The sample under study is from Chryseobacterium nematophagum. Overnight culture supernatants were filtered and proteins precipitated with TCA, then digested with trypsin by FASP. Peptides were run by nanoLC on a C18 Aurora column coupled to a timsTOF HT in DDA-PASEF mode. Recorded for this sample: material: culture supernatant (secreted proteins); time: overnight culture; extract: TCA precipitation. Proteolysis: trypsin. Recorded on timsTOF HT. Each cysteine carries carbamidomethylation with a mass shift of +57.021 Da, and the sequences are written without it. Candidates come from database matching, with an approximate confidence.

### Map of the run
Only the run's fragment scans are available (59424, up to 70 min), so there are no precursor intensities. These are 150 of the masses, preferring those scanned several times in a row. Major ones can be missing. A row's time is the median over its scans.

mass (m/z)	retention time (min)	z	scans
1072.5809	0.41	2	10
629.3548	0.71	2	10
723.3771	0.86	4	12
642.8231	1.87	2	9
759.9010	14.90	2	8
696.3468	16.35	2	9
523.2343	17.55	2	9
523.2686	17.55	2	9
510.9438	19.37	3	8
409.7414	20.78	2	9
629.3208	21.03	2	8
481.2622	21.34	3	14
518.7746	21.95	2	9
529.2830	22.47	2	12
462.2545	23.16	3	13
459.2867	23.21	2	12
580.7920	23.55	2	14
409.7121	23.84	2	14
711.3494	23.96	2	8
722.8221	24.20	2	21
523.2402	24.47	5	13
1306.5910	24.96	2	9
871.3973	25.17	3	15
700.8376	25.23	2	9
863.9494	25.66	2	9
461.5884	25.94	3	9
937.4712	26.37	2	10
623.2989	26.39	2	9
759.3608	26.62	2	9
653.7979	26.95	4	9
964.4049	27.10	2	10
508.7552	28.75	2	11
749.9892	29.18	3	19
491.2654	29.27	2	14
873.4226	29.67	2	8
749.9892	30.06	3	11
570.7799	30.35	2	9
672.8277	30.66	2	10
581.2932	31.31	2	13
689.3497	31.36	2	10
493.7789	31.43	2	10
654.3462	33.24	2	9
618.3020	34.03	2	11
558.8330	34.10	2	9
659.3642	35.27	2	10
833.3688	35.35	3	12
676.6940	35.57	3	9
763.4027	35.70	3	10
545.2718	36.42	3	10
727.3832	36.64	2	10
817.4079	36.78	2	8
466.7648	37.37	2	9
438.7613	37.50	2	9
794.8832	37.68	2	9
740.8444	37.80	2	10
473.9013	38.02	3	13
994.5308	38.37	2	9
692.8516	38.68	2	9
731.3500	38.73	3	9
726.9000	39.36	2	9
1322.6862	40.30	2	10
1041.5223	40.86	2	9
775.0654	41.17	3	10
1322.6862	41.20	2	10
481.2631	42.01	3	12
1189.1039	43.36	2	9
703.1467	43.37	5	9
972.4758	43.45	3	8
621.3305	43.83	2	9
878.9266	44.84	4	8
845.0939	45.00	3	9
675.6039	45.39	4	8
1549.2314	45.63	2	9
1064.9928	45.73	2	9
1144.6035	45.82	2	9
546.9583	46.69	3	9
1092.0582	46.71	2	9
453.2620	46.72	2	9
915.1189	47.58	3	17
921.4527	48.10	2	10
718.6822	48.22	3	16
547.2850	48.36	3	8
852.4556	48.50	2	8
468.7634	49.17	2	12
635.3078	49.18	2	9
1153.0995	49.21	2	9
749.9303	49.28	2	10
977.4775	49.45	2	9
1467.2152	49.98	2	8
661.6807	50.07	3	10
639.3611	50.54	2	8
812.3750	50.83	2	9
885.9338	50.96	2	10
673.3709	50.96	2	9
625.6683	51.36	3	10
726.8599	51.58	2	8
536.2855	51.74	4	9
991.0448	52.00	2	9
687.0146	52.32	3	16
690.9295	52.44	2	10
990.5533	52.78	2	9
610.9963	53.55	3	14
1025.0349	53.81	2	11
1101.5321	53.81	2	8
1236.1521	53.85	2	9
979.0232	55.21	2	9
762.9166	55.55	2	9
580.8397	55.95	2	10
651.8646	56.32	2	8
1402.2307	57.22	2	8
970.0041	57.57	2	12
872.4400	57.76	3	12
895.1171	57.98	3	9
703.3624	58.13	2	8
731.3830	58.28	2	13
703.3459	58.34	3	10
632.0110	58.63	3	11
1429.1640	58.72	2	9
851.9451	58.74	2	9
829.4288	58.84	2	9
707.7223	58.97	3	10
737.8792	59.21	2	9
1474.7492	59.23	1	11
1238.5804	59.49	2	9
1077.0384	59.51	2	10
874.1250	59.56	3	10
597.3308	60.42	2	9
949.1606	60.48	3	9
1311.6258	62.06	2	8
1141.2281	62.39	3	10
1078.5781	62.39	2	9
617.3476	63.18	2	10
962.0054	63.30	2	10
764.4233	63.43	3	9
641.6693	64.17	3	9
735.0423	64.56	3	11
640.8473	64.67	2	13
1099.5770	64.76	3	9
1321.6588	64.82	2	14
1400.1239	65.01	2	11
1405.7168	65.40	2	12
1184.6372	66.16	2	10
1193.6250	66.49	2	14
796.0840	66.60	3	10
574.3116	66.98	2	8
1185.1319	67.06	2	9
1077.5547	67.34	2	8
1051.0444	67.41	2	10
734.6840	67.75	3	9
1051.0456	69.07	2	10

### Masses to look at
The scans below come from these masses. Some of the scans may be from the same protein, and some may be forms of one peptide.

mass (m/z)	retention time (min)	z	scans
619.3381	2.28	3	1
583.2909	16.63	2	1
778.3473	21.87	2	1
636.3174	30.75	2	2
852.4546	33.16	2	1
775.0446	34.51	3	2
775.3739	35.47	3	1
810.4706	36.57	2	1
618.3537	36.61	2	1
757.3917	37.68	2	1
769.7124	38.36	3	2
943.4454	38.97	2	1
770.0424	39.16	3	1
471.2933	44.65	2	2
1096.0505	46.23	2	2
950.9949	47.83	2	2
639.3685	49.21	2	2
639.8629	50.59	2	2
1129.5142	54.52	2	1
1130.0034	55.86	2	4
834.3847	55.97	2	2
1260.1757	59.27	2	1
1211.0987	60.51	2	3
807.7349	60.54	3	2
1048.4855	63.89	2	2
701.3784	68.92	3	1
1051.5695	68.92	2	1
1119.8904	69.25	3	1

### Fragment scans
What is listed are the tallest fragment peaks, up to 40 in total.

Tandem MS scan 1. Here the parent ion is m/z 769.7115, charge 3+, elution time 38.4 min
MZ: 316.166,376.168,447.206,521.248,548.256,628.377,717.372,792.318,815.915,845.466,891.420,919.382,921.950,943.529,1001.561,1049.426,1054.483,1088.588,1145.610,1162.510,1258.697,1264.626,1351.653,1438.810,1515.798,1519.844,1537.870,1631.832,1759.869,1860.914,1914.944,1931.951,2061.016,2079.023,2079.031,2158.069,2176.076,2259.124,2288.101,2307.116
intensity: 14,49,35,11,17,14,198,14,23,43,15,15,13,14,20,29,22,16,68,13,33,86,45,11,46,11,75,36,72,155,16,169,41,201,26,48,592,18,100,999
Peak annotations: 521.248 [y_4]; 717.372 [y_6]; 845.466 [y_7]; 1001.561 [y_9]; 1088.588 [y_10]; 1145.610 [y_11]; 1258.697 [y_12]; 1515.798 [y_14]; 815.915 [y_15(2+)]; 1759.869 [y_16]; 1860.914 [y_17]; 1931.951 [y_18]; 2079.023 [y_19]; 2176.076 [y_20]; 376.168 [b_3]; 447.206 [b_4]; 548.256 [b_5]; 792.318 [b_7]; 1049.426 [b_9]; 1162.510 [b_10]; 921.950 [y_17-H2O(2+)]; 2061.016 [y_19-H2O]; 2158.069 [y_20-H2O]; 2307.116 [prec]; 316.166 [internal-PFA]
Candidate sequences: {"MPFATEDQEIGSGVKPVMQSR": "confident"}

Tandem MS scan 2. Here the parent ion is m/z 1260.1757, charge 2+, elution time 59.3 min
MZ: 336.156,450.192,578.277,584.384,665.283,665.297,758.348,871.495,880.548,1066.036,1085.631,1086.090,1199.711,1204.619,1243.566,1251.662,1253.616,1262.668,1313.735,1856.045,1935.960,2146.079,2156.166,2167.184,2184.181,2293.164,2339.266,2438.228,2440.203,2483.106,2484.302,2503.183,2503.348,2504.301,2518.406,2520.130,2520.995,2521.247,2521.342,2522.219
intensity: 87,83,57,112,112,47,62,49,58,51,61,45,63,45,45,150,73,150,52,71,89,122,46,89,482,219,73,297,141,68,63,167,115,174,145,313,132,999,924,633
Peak annotations: 336.156 [y_3]; 450.192 [y_4]; 665.283 [y_6]; 1935.960 [y_17]; 2146.079 [y_19]; 2293.164 [y_20]; 584.384 [b_5]; 1199.711 [b_10]; 871.495 [b_15(2+)]; 2184.181 [b_19]; 2167.184 [b_19-NH3]; 1251.662 [prec-NH3(2+)]
Candidate sequences: {"LLFPIPNKYLNLNSNLSQNPGY": "fairly confident"}

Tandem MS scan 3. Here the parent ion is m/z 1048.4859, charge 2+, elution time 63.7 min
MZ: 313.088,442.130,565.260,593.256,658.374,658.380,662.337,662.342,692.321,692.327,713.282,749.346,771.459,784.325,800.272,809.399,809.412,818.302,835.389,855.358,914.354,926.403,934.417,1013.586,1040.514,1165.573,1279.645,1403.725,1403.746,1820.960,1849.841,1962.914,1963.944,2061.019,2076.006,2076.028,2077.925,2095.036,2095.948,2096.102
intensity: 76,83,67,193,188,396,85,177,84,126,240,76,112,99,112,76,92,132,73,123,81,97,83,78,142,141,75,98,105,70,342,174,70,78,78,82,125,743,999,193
Peak annotations: 662.337 [y_6]; 809.399 [y_7]; 1165.573 [y_10]; 818.302 [b_7]; 1849.841 [b_16]; 1962.914 [b_17]; 914.354 [b_8-NH3]; 2095.948 [prec]
Candidate sequences: {"ACEDDNLIQDLFSKAELD": "fairly confident"}
Probably co-isolated: SADYGVVGDAFQIIPALTEK, charge 2, m/z 1047.55; its peaks: 593.256 [b_6]; 658.380 [y_6]; 692.327 [b_7]; 749.346 [b_8]; 771.459 [y_7]

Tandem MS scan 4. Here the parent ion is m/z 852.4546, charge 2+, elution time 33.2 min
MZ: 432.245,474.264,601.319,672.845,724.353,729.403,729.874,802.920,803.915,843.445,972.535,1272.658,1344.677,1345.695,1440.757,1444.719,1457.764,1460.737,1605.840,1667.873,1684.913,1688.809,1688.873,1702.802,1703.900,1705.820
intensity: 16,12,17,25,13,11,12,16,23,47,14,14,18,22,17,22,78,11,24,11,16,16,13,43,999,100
Peak annotations: 432.245 [y_4]; 972.535 [y_9]; 1344.677 [y_12]; 672.845 [y_12(2+)]; 1457.764 [y_13]; 802.920 [y_14(2+)]; 474.264 [b_4]; 601.319 [b_10(2+)]; 1272.658 [b_11]; 1444.719 [b_13]; 1440.757 [y_13-NH3]; 843.445 [prec-H2O(2+)]; 1703.900 [prec]
Candidate sequences: {"VFLNEEKNNLAGDIK": "confident"}

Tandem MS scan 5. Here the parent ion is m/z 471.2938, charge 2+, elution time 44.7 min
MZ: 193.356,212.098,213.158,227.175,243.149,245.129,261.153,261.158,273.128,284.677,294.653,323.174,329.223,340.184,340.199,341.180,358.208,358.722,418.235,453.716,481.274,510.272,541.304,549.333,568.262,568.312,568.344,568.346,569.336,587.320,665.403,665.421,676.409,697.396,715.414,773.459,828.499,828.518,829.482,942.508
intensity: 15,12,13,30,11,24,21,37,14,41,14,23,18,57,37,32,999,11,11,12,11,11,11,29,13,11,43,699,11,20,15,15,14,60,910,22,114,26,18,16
Peak annotations: 261.158 [y_2]; 358.208 [y_3]; 568.346 [y_5]; 284.677 [y_5(2+)]; 715.414 [y_6]; 828.499 [y_7]; 227.175 [b_2]; 340.199 [y_3-H2O]; 341.180 [y_3-NH3]; 245.129 [internal-FP]
Candidate sequences: {"LLFPIPNK": "confident"}

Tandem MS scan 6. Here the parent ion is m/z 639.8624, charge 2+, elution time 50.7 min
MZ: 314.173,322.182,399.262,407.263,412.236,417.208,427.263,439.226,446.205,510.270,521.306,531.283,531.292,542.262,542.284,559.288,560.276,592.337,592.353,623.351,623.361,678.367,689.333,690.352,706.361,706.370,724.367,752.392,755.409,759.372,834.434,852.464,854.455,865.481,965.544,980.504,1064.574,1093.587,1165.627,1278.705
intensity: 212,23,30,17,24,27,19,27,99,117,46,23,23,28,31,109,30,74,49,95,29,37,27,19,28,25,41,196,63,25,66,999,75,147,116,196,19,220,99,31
Peak annotations: 407.263 [y_3]; 521.306 [y_4]; 592.353 [y_5]; 755.409 [y_6]; 852.464 [y_7]; 965.544 [y_8]; 1165.627 [y_10]; 314.173 [b_3]; 427.263 [b_4]; 854.455 [b_8-H2O]; 399.262 [a_4]; 1278.705 [prec]; 446.205 [internal-PYAN]; 559.288 [internal-PYANL]; 706.361 [internal-PYANLF]
Candidate sequences: {"IAQ(deam)IPYANLFK": "confident"}

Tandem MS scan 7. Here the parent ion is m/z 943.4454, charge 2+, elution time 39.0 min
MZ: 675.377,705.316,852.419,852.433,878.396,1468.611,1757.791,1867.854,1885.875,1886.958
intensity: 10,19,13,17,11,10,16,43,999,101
Peak annotations: 675.377 [y_6]; 1757.791 [y_16]; 705.316 [b_6]; 1468.611 [b_13]; 1885.875 [prec]
Candidate sequences: {"KNEGFEGNGYDWASLAK": "fairly confident"}

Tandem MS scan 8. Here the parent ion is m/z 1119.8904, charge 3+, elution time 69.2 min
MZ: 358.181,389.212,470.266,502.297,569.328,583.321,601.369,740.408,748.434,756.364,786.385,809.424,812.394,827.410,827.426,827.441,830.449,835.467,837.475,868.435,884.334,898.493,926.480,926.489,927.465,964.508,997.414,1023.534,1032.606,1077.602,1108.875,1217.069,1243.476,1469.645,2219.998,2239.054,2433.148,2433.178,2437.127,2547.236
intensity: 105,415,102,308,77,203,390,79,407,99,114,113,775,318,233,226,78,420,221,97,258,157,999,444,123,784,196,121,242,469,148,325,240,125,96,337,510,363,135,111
Peak annotations: 389.212 [y_3]; 502.297 [y_4]; 601.369 [y_5]; 748.434 [y_6]; 835.467 [y_7]; 964.508 [y_8]; 1077.602 [y_9]; 2433.148 [y_20]; 1217.069 [y_20(2+)]
Candidate sequences: {"AVNAVDEIIPYYSEEDLMDILESFVIDVR": "fairly confident"}

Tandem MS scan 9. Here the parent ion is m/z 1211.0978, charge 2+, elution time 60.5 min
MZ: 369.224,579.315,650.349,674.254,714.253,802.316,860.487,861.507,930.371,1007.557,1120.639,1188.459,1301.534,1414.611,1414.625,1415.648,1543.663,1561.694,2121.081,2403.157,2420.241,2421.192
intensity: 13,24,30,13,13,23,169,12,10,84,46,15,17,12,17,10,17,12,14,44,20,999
Peak annotations: 579.315 [y_5]; 650.349 [y_6]; 860.487 [y_8]; 1007.557 [y_9]; 1120.639 [y_10]; 2121.081 [y_19]; 674.254 [b_6]; 802.316 [b_8]; 930.371 [b_9]; 1188.459 [b_11]; 1301.534 [b_12]; 1414.625 [b_13]; 1561.694 [b_14]; 714.253 [b_7-NH3]
Candidate sequences: {"ADNQMNGAQEEIIFPIAFDGIK": "fairly confident"}

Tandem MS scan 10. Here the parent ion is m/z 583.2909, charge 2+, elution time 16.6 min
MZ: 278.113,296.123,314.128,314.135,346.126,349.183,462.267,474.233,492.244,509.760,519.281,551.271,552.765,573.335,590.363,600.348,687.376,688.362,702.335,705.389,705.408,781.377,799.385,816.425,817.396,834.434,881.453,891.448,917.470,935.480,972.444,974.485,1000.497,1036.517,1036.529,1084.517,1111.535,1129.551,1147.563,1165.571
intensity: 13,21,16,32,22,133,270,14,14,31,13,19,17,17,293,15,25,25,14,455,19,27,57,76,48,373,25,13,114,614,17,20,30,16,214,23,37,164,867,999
Peak annotations: 349.183 [y_3]; 462.267 [y_4]; 590.363 [y_5]; 705.389 [y_6]; 834.434 [y_7]; 935.480 [y_8]; 1036.529 [y_9]; 817.396 [b_7]; 573.335 [y_5-NH3]; 687.376 [y_6-H2O]; 688.362 [y_6-NH3]; 816.425 [y_7-H2O]; 917.470 [y_8-H2O]; 509.760 [y_9-H2O(2+)]; 314.135 [b_3-H2O]; 799.385 [b_7-H2O]; 1165.571 [prec]; 346.126 [internal-TED]
Candidate sequences: {"ETTEDKLSSR": "confident"}

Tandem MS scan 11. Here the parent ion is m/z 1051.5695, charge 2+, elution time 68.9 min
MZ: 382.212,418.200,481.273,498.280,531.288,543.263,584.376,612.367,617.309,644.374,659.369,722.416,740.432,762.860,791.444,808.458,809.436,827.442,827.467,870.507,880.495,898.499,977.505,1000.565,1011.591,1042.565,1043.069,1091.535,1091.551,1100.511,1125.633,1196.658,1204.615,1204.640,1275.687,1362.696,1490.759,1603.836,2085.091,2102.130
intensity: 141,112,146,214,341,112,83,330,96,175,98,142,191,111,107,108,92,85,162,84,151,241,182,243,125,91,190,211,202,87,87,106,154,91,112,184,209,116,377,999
Peak annotations: 418.200 [y_3]; 531.288 [y_4]; 644.374 [y_5]; 791.444 [y_6]; 977.505 [y_8]; 1091.551 [y_9]; 1204.640 [y_10]; 1275.687 [y_11]; 1362.696 [y_12]; 1490.759 [y_13]; 1603.836 [y_14]; 612.367 [b_7]; 740.432 [b_8]; 827.467 [b_9]; 898.499 [b_10]; 1011.591 [b_11]; 1125.633 [b_12]; 1196.658 [b_13]; 382.212 [b_5-H2O]; 481.273 [b_6-H2O]; 722.416 [b_8-H2O]; 809.436 [b_9-H2O]; 880.495 [b_10-H2O]; 584.376 [a_7]; 870.507 [a_10]; 1042.565 [prec-H2O(2+)]; 1043.069 [prec-NH3(2+)]; 2102.130 [prec]
Candidate sequences: {"AGVATVLQSALNADFILNER": "confident"}

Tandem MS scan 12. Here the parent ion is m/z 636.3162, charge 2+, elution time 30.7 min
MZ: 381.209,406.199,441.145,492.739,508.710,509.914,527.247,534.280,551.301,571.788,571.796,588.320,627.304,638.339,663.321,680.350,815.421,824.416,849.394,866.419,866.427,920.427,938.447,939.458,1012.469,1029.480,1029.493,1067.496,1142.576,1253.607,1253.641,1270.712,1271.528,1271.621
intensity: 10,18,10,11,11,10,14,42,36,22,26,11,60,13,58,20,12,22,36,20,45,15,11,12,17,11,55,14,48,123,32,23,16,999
Peak annotations: 551.301 [y_4]; 680.350 [y_5]; 866.427 [y_6]; 1029.493 [y_7]; 1142.576 [y_8]; 571.788 [y_8(2+)]; 406.199 [b_3]; 534.280 [y_4-NH3]; 663.321 [y_5-NH3]; 849.394 [y_6-NH3]; 1012.469 [y_7-NH3]; 627.304 [prec-H2O(2+)]; 1271.621 [prec]
Candidate sequences: {"ELYWEGYRR": "confident"}

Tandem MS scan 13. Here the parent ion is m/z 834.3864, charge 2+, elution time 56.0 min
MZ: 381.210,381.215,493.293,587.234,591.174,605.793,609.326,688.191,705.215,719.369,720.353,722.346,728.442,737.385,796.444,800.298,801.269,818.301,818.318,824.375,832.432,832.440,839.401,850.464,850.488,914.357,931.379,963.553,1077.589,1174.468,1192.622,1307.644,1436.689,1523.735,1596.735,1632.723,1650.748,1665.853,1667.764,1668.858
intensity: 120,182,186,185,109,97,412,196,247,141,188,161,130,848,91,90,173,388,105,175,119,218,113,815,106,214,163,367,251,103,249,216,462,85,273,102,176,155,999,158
Peak annotations: 381.215 [y_3]; 609.326 [y_5]; 737.385 [y_6]; 850.464 [y_7]; 963.553 [y_8]; 1077.589 [y_9]; 1192.622 [y_10]; 1307.644 [y_11]; 1436.689 [y_12]; 1596.735 [y_13]; 591.174 [b_5]; 705.215 [b_6]; 818.301 [b_7]; 931.379 [b_8]; 1174.468 [b_10]; 719.369 [y_6-H2O]; 720.353 [y_6-NH3]; 688.191 [b_6-NH3]; 800.298 [b_7-H2O]; 801.269 [b_7-NH3]; 914.357 [b_8-NH3]; 1667.764 [prec]
Candidate sequences: {"ACEDDNLIQDLFSK": "confident"}

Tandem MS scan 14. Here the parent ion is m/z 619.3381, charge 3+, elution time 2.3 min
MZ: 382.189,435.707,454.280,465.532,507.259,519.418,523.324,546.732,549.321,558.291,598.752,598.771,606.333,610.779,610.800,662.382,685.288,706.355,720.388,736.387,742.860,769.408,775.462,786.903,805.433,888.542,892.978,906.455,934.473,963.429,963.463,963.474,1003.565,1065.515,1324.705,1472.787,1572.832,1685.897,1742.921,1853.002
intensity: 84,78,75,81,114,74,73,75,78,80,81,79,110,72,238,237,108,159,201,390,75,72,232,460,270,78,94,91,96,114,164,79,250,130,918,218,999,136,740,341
Peak annotations: 454.280 [y_4]; 662.382 [y_6]; 775.462 [y_7]; 888.542 [y_8]; 1003.565 [y_9]; 1324.705 [y_12]; 736.387 [y_13(2+)]; 1572.832 [y_14]; 786.903 [y_14(2+)]; 1685.897 [y_15]; 1742.921 [y_16]
Candidate sequences: {"IGITFSSFDLLHAGHIK": "confident"}

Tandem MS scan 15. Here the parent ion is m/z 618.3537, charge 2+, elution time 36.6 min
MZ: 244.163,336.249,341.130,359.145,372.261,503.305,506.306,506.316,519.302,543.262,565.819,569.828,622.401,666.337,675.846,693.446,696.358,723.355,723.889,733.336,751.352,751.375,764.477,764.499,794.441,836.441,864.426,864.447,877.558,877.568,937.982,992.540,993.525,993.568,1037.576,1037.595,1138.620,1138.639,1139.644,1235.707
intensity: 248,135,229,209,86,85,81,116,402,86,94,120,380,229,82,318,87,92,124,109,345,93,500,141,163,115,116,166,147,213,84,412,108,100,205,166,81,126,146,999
Peak annotations: 244.163 [y_2]; 372.261 [y_3]; 622.401 [y_5]; 693.446 [y_6]; 764.477 [y_7]; 877.558 [y_8]; 1037.595 [y_9]; 519.302 [y_9(2+)]; 1138.639 [y_10]; 569.828 [y_10(2+)]; 359.145 [b_3]; 543.262 [b_5]; 751.352 [b_7]; 864.447 [b_8]; 992.540 [b_9]; 341.130 [b_3-H2O]; 733.336 [b_7-H2O]; 1139.644 [y_10 M+1]
Candidate sequences: {"PTCLAAHLKPK": "confident"}

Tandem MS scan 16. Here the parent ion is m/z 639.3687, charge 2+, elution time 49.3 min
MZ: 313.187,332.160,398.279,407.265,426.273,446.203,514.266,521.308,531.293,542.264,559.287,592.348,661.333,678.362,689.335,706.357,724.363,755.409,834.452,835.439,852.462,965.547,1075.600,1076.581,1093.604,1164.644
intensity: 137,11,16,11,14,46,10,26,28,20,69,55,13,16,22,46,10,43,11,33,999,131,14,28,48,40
Against scan 6, the neutral mass is about 0.99 Da lighter. The peaks in common include that scan's y_3, y_4, y_5, y_6, y_7 and y_8. Moved by the same mass: that scan's b_3 to 313.187, b_4 to 426.273, y_10 to 1164.644.
Peak annotations: 407.265 [y_3]; 521.308 [y_4]; 592.348 [y_5]; 755.409 [y_6]; 852.462 [y_7]; 965.547 [y_8]; 1093.604 [y_9]; 1164.644 [y_10]; 313.187 [b_3]; 426.273 [b_4]; 835.439 [y_7-NH3]; 1076.581 [y_9-NH3]; 398.279 [a_4]; 332.160 [internal-PYA]; 446.203 [internal-PYAN]; 559.287 [internal-PYANL]; 706.357 [internal-PYANLF]
Candidate sequences: {"IAQIPYANLFK": "confident"}

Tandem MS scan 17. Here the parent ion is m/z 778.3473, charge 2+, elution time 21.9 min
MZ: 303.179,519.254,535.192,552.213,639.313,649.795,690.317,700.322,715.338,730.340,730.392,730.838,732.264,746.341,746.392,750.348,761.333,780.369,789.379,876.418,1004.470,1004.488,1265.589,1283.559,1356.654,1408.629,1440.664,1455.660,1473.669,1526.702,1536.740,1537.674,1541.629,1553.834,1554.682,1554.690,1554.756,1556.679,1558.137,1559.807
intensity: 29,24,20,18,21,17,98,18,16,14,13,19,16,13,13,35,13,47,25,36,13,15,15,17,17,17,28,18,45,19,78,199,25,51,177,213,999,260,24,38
Peak annotations: 303.179 [y_2]; 519.254 [y_4]; 690.317 [y_6]; 789.379 [y_7]; 876.418 [y_8]; 1004.470 [y_9]; 649.795 [y_11(2+)]; 552.213 [b_4]; 535.192 [b_4-NH3]; 746.341 [prec-CH4SO(2+)]
Candidate sequences: {"QEFM(ox)QSVGNTDQR": "fairly confident"}

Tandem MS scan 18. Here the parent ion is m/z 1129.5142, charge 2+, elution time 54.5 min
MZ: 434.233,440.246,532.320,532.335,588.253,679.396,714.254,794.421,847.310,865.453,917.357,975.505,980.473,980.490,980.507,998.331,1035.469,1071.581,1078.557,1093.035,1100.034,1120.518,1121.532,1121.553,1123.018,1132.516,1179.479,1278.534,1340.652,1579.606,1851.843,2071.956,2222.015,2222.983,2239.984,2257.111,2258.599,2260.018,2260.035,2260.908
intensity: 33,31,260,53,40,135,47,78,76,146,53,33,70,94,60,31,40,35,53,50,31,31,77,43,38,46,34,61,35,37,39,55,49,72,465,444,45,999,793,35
Peak annotations: 532.320 [y_4]; 679.396 [y_5]; 794.421 [y_6]; 865.453 [y_7]; 980.490 [y_8]; 1340.652 [y_11]; 1035.469 [y_19(2+)]; 847.310 [b_9]; 1179.479 [b_12]; 1278.534 [b_13]; 1579.606 [b_16]; 1120.518 [prec-H2O(2+)]
Candidate sequences: {"TSNGNNGSDANFVDADFPLFR": "fairly confident"}

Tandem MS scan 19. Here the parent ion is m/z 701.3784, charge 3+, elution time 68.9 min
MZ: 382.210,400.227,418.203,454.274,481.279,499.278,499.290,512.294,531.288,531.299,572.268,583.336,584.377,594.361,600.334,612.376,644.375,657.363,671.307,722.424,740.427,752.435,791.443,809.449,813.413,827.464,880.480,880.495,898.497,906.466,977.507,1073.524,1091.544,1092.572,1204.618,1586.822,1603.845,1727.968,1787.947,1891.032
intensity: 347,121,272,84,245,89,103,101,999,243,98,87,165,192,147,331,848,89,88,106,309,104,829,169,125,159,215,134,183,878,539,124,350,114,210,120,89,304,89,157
Same neutral mass as scan 11, at another charge and at about the same time. The peaks in common include scan 11's y_3, y_4, y_5, y_6, y_8, y_9, y_10 and y_14.
Peak annotations: 418.203 [y_3]; 531.288 [y_4]; 644.375 [y_5]; 791.443 [y_6]; 906.466 [y_7]; 977.507 [y_8]; 1091.544 [y_9]; 1204.618 [y_10]; 1603.845 [y_14]; 400.227 [b_5]; 499.290 [b_6]; 612.376 [b_7]; 740.427 [b_8]; 827.464 [b_9]; 898.497 [b_10]; 1073.524 [y_9-H2O]; 1586.822 [y_14-NH3]; 382.210 [b_5-H2O]; 481.279 [b_6-H2O]; 594.361 [b_7-H2O]; 722.424 [b_8-H2O]; 809.449 [b_9-H2O]; 880.495 [b_10-H2O]; 584.377 [a_7]
Candidate sequences: {"AGVATVLQSALNADFILNER": "confident"}

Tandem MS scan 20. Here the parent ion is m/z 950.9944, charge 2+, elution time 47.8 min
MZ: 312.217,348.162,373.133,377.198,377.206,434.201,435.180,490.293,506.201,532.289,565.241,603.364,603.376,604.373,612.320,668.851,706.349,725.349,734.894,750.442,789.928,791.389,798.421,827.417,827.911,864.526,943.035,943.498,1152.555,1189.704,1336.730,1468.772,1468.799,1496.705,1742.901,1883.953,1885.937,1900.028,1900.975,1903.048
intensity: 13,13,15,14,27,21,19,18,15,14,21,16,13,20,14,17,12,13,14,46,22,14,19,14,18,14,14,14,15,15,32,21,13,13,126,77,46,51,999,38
Peak annotations: 377.206 [y_3]; 490.293 [y_4]; 603.376 [y_5]; 750.442 [y_6]; 1336.730 [y_11]; 798.421 [y_13(2+)]; 1742.901 [y_14]; 434.201 [b_4]; 565.241 [b_5]; 706.349 [b_12(2+)]; 827.417 [b_14(2+)]; 1189.704 [y_10-H2O]; 1900.975 [prec]; 827.911 [b_14(2+) M+1]
Candidate sequences: {"SAFQMEESKLFLLETK": "confident"}

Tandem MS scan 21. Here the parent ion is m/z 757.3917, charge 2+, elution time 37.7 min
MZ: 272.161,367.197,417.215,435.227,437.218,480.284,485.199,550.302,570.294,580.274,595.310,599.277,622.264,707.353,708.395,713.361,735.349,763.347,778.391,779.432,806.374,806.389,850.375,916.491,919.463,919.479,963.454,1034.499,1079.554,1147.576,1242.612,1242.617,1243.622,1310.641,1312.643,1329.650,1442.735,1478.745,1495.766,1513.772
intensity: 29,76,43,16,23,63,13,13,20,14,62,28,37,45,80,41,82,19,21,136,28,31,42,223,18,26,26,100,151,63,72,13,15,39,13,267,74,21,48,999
Peak annotations: 367.197 [y_3]; 480.284 [y_4]; 595.310 [y_5]; 708.395 [y_6]; 779.432 [y_7]; 916.491 [y_8]; 1079.554 [y_9]; 1242.617 [y_10]; 1329.650 [y_11]; 1442.735 [y_12]; 272.161 [b_3]; 435.227 [b_4]; 735.349 [b_6]; 806.389 [b_7]; 919.463 [b_8]; 1034.499 [b_9]; 1147.576 [b_10]; 1310.641 [b_11]; 713.361 [y_12-NH3(2+)]; 417.215 [b_4-H2O]; 580.274 [b_5-H2O]; 707.353 [a_6]; 778.391 [a_7]; 1513.772 [prec]; 437.218 [internal-HAID]; 1243.622 [y_10 M+1]
Candidate sequences: {"ALSYYHAIDIYGK": "confident"}

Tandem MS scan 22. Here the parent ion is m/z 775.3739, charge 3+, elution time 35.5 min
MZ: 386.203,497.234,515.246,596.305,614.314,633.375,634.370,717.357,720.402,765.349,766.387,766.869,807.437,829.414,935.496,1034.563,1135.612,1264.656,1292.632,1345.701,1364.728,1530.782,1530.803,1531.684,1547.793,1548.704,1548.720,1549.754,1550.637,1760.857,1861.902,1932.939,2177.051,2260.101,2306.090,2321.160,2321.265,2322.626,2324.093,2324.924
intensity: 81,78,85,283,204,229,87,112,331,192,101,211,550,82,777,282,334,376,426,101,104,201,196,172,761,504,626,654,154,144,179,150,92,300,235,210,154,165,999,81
Peak annotations: 1760.857 [y_16]; 1861.902 [y_17]; 1932.939 [y_18]; 2177.051 [y_20]; 829.414 [y_7-NH3]; 2324.093 [prec]
Candidate sequences: {"M(ox)PFATEDQEIGSGVKPVMQ(deam)SR": "doubtful", "M(ox)PFATEDQ(deam)EIGSGVKPVMQSR": "doubtful", "M(ox)PFATEDQEIGSGVKPVMQSR via the M+1 peak": "doubtful"}

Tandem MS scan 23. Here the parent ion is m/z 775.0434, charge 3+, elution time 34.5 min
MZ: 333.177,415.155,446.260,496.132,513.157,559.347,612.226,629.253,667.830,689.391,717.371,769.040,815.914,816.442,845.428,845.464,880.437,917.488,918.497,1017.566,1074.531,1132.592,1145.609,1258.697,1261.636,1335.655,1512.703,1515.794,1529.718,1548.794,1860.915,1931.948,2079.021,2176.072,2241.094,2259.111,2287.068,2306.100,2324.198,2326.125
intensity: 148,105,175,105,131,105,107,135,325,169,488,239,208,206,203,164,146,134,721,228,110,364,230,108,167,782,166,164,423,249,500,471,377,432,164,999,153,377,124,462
Relative to scan 1, the neutral mass is about 16.00 Da heavier. The peaks in common include that scan's y_11, y_12, y_14, y_15(2+), y_17, y_18, y_19 and y_20.
Peak annotations: 717.371 [y_6]; 845.464 [y_7]; 1145.609 [y_11]; 1258.697 [y_12]; 1515.794 [y_14]; 815.914 [y_15(2+)]; 880.437 [y_16(2+)]; 1860.915 [y_17]; 1931.948 [y_18]; 2079.021 [y_19]; 2176.072 [y_20]; 769.040 [prec-H2O(3+)]
Candidate sequences: {"M(ox)PFATEDQEIGSGVKPVMQSR": "confident"}

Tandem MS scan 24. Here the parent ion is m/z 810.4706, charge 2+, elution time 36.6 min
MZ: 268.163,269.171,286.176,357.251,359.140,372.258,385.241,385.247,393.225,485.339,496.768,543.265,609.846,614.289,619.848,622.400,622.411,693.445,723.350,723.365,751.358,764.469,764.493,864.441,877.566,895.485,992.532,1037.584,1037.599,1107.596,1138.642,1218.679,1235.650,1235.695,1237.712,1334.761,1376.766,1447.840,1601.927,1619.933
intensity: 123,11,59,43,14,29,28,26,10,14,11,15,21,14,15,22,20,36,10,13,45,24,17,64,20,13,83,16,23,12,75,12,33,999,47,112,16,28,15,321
Relative to scan 15, this peptide measures about 384.23 Da heavier. Shared peaks include that scan's y_3, y_5, y_6, y_7, y_8, y_9 and y_10. Shifted by that mass: scan 15's b_9 to 1376.766 (b_13 here).
Peak annotations: 372.258 [y_3]; 485.339 [y_4]; 622.400 [y_5]; 693.445 [y_6]; 764.469 [y_7]; 877.566 [y_8]; 1037.599 [y_9]; 1138.642 [y_10]; 1235.695 [y_11]; 1334.761 [y_12]; 1447.840 [y_13]; 286.176 [b_3]; 385.247 [b_4]; 1376.766 [b_13]; 1218.679 [y_11-NH3]; 609.846 [y_11-NH3(2+)]; 268.163 [b_3-H2O]; 357.251 [a_4]; 1619.933 [prec]; 359.140 [internal-PTC]; 393.225 [internal-LAAH]
Candidate sequences: {"ATLVPTCLAAHLKPK": "confident"}

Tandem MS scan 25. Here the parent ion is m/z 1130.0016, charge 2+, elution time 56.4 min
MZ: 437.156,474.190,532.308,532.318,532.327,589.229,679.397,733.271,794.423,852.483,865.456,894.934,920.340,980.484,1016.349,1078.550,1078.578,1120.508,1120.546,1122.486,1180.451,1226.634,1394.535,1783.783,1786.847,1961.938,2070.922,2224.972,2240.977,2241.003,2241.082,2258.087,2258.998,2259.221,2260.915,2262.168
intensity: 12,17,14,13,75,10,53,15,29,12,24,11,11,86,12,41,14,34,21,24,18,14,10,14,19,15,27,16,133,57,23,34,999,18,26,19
Against scan 18, this peptide measures about 0.97 Da heavier. Shared peaks include that scan's y_4, y_5, y_6, y_7 and y_8. Shifted by that mass: scan 18's b_12 to 1180.451.
Peak annotations: 532.327 [y_4]; 679.397 [y_5]; 794.423 [y_6]; 865.456 [y_7]; 980.484 [y_8]; 1226.634 [y_10]; 2070.922 [y_19]; 474.190 [b_5]; 589.229 [b_6]; 733.271 [b_8]; 1180.451 [b_12]; 1394.535 [b_14]; 1016.349 [b_11-NH3]; 2258.998 [prec]
Candidate sequences: {"TSNGNN(deam)GSDANFVDADFPLFR": "leaning", "TSN(deam)GNNGSDANFVDADFPLFR": "doubtful"}
The doubt is over which residue is modified.

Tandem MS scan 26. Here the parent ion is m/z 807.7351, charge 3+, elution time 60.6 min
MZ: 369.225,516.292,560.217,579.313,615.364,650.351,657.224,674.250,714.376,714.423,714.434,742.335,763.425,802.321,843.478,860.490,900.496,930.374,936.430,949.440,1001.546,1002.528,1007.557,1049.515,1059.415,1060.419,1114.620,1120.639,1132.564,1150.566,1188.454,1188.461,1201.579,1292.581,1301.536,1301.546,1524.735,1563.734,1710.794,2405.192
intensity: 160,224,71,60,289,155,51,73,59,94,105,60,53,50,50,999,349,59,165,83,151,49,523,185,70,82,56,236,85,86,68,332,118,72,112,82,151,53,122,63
The same neutral mass as scan 9, in a different charge state and at about the same time. The peaks in common include scan 9's b_9, b_11, b_12, y_5, y_6, y_8, y_9 and y_10.
Peak annotations: 579.313 [y_5]; 650.351 [y_6]; 763.425 [y_7]; 860.490 [y_8]; 1007.557 [y_9]; 1120.639 [y_10]; 560.217 [b_5]; 674.250 [b_6]; 802.321 [b_8]; 930.374 [b_9]; 1059.415 [b_10]; 1188.461 [b_11]; 1301.546 [b_12]; 657.224 [b_6-NH3]; 1060.419 [b_10 M+1]
Candidate sequences: {"ADNQMNGAQEEIIFPIAFDGIK": "confident"}

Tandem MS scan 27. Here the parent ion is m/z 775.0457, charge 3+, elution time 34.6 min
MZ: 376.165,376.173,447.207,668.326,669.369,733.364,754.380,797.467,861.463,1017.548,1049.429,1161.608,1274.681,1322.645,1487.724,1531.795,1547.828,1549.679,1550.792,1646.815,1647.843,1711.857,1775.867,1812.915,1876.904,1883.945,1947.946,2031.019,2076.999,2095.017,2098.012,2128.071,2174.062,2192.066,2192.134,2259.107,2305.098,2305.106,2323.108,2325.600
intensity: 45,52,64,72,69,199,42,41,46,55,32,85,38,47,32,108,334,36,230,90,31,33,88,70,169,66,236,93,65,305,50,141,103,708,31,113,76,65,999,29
Against scan 1, the neutral mass is about 16.00 Da heavier. The peaks in common include that scan's b_3, b_4 and b_9. Moved by the same mass: scan 1's y_6 to 733.364, y_7 to 861.463, y_9 to 1017.548, y_11 to 1161.608, y_12 to 1274.681.
Peak annotations: 733.364 [y_6]; 861.463 [y_7]; 1017.548 [y_9]; 1161.608 [y_11]; 1274.681 [y_12]; 1531.795 [y_14]; 1646.815 [y_15]; 1775.867 [y_16]; 1876.904 [y_17]; 1947.946 [y_18]; 2095.017 [y_19]; 2192.066 [y_20]; 376.165 [b_3]; 447.207 [b_4]; 1049.429 [b_9]; 669.369 [y_6-CH4SO]; 797.467 [y_7-CH4SO]; 1711.857 [y_16-CH4SO]; 1812.915 [y_17-CH4SO]; 1883.945 [y_18-CH4SO]; 2031.019 [y_19-CH4SO]; 2076.999 [y_19-H2O]; 2128.071 [y_20-CH4SO]; 2174.062 [y_20-H2O]; 2323.108 [prec]
Candidate sequences: {"MPFATEDQEIGSGVKPVM(ox)QSR": "confident"}

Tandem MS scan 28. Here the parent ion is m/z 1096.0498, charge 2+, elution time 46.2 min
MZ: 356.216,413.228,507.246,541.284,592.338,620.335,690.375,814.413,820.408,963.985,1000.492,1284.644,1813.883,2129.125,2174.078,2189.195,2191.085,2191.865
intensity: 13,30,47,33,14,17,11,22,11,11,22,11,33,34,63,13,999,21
Peak annotations: 413.228 [y_3]; 541.284 [y_4]; 814.413 [y_7]; 1000.492 [y_8]; 1284.644 [y_12]; 1813.883 [y_17]; 963.985 [y_18(2+)]; 507.246 [b_4]; 620.335 [b_5]; 820.408 [b_7]; 592.338 [a_5]; 2191.085 [prec]
Candidate sequences: {"TYLEIAESGGGIWSSVQHTR": "confident"}

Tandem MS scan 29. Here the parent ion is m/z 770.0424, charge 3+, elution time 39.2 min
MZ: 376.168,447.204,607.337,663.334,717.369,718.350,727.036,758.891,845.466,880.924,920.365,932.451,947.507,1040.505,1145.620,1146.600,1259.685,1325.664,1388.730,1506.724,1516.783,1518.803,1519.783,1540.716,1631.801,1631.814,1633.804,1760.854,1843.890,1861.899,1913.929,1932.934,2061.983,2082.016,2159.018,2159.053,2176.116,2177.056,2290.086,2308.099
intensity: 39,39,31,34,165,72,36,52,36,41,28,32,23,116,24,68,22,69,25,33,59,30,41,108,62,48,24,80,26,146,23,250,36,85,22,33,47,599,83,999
Peak annotations: 717.369 [y_6]; 845.466 [y_7]; 1145.620 [y_11]; 1516.783 [y_14]; 758.891 [y_14(2+)]; 1631.801 [y_15]; 1760.854 [y_16]; 880.924 [y_16(2+)]; 1861.899 [y_17]; 1932.934 [y_18]; 1040.505 [y_19(2+)]; 2177.056 [y_20]; 376.168 [b_3]; 447.204 [b_4]; 1843.890 [y_17-H2O]; 2061.983 [y_19-H2O]; 2159.053 [y_20-H2O]; 2308.099 [prec]
Candidate sequences: {"MPFATEDQ(deam)EIGSGVKPVMQSR": "tentative", "MPFATEDQEIGSGVKPVMQ(deam)SR": "tentative"}
The doubt is over which residue is modified.

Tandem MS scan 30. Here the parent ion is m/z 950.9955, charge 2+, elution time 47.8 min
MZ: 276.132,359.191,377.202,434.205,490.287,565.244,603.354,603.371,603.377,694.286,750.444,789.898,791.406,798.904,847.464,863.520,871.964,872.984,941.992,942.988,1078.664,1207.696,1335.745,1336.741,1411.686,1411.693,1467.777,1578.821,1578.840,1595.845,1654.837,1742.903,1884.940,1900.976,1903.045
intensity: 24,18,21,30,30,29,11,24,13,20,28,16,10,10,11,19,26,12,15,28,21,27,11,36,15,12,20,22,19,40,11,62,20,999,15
The same precursor as scan 20 and at about the same time. Shared peaks include scan 20's b_4, b_5, y_3, y_4, y_5, y_6, y_11 and y_14.
Peak annotations: 377.202 [y_3]; 490.287 [y_4]; 603.371 [y_5]; 750.444 [y_6]; 863.520 [y_7]; 1078.664 [y_9]; 1207.696 [y_10]; 1336.741 [y_11]; 1467.777 [y_12]; 1595.845 [y_13]; 1742.903 [y_14]; 871.964 [y_14(2+)]; 434.205 [b_4]; 565.244 [b_5]; 694.286 [b_6]; 1411.693 [b_12]; 359.191 [y_3-H2O]; 1578.821 [y_13-NH3]; 789.898 [y_13-NH3(2+)]; 941.992 [prec-H2O(2+)]; 1900.976 [prec]
Candidate sequences: {"SAFQMEESKLFLLETK": "confident"}

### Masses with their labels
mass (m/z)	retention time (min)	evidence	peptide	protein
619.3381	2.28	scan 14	IGITFSSFDLLHAGHIK	Glycerol-3-phosphate cytidylyltransferase (A0A3M7TFU5)
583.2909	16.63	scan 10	ETTEDKLSSR	RagB/SusD family nutrient uptake outer membrane protein (A0A3M7LBT6)
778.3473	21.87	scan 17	QEFM(ox)QSVGNTDQR	RagB/SusD family nutrient uptake outer membrane protein (A0A3M7LBT6)
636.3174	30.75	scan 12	ELYWEGYRR	RagB/SusD family nutrient uptake outer membrane protein (A0A3M7LBT6)
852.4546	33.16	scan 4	VFLNEEKNNLAGDIK	Immunity protein 51 (A0A3M7L7Z2)
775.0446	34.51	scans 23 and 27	MPFATEDQEIGSGVKPVM(ox)QSR	RagB/SusD family nutrient uptake outer membrane protein (A0A3M7LBT6)
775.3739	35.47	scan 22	M(ox)PFATEDQEIGSGVKPVMQ(deam)SR (only a guess)	RagB/SusD family nutrient uptake outer membrane protein (A0A3M7LBT6), if the peptide is right
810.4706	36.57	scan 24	ATLVPTCLAAHLKPK	Imidazolonepropionase (A0A3M7L651)
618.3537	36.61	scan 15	PTCLAAHLKPK	Imidazolonepropionase (A0A3M7L651)
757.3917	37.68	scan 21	ALSYYHAIDIYGK	RagB/SusD family nutrient uptake outer membrane protein (A0A3M7LBT6)
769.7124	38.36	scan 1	MPFATEDQEIGSGVKPVMQSR	RagB/SusD family nutrient uptake outer membrane protein (A0A3M7LBT6)
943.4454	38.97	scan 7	KNEGFEGNGYDWASLAK	Immunity protein 51 (A0A3M7L7Z2)
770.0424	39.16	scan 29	MPFATEDQ(deam)EIGSGVKPVMQSR (site uncertain)	RagB/SusD family nutrient uptake outer membrane protein (A0A3M7LBT6)
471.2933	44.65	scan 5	LLFPIPNK	RagB/SusD family nutrient uptake outer membrane protein (A0A3M7LBT6)
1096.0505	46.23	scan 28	TYLEIAESGGGIWSSVQHTR	Imidazolonepropionase (A0A3M7L651)
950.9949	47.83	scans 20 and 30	SAFQMEESKLFLLETK	Imidazolonepropionase (A0A3M7L651)
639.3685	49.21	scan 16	IAQIPYANLFK	RagB/SusD family nutrient uptake outer membrane protein (A0A3M7LBT6)
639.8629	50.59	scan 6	IAQ(deam)IPYANLFK	RagB/SusD family nutrient uptake outer membrane protein (A0A3M7LBT6)
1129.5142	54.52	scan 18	TSNGNNGSDANFVDADFPLFR	RagB/SusD family nutrient uptake outer membrane protein (A0A3M7LBT6)
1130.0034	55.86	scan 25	TSNGNN(deam)GSDANFVDADFPLFR (site uncertain)	RagB/SusD family nutrient uptake outer membrane protein (A0A3M7LBT6)
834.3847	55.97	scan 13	ACEDDNLIQDLFSK	Immunity protein 51 (A0A3M7L7Z2)
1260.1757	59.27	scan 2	LLFPIPNKYLNLNSNLSQNPGY	RagB/SusD family nutrient uptake outer membrane protein (A0A3M7LBT6)
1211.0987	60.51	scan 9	ADNQMNGAQEEIIFPIAFDGIK	RagB/SusD family nutrient uptake outer membrane protein (A0A3M7LBT6)
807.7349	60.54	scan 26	ADNQMNGAQEEIIFPIAFDGIK	RagB/SusD family nutrient uptake outer membrane protein (A0A3M7LBT6)
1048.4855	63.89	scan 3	ACEDDNLIQDLFSKAELD	Immunity protein 51 (A0A3M7L7Z2)
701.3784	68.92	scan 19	AGVATVLQSALNADFILNER	RagB/SusD family nutrient uptake outer membrane protein (A0A3M7LBT6)
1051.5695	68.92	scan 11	AGVATVLQSALNADFILNER	RagB/SusD family nutrient uptake outer membrane protein (A0A3M7LBT6)
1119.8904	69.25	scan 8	AVNAVDEIIPYYSEEDLMDILESFVIDVR	Glycerol-3-phosphate cytidylyltransferase (A0A3M7TFU5)

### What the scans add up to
- Scans 1, 2, 5, 6, 9, 10, 11, 12, 16, 17, 18, 19, 21, 23, 25, 26, 27 and 29: 11 peptides of RagB/SusD family nutrient uptake outer membrane protein (D1632_09150, A0A3M7LBT6). These scans cover residues 150-159, 181-214, 285-317, 353-365, 397-417, 451-470, 473-481 and 513-534 of its 534 residues. Scan 22 may belong here too.
- Scans 3, 4, 7 and 13: 4 peptides of Immunity protein 51 (D1631_14970, A0A3M7L7Z2). These scans cover residues 40-71 and 99-116 of its 116 residues.
- Scans 8 and 14: 2 peptides of Glycerol-3-phosphate cytidylyltransferase (D1631_09500, A0A3M7TFU5). These scans cover residues 6-22 and 65-93 of its 149 residues.
- Scans 15, 20, 24, 28 and 30: 4 peptides of Imidazolonepropionase (D1632_17400, A0A3M7L651). These scans cover residues 100-119, 174-188 and 225-240 of its 410 residues.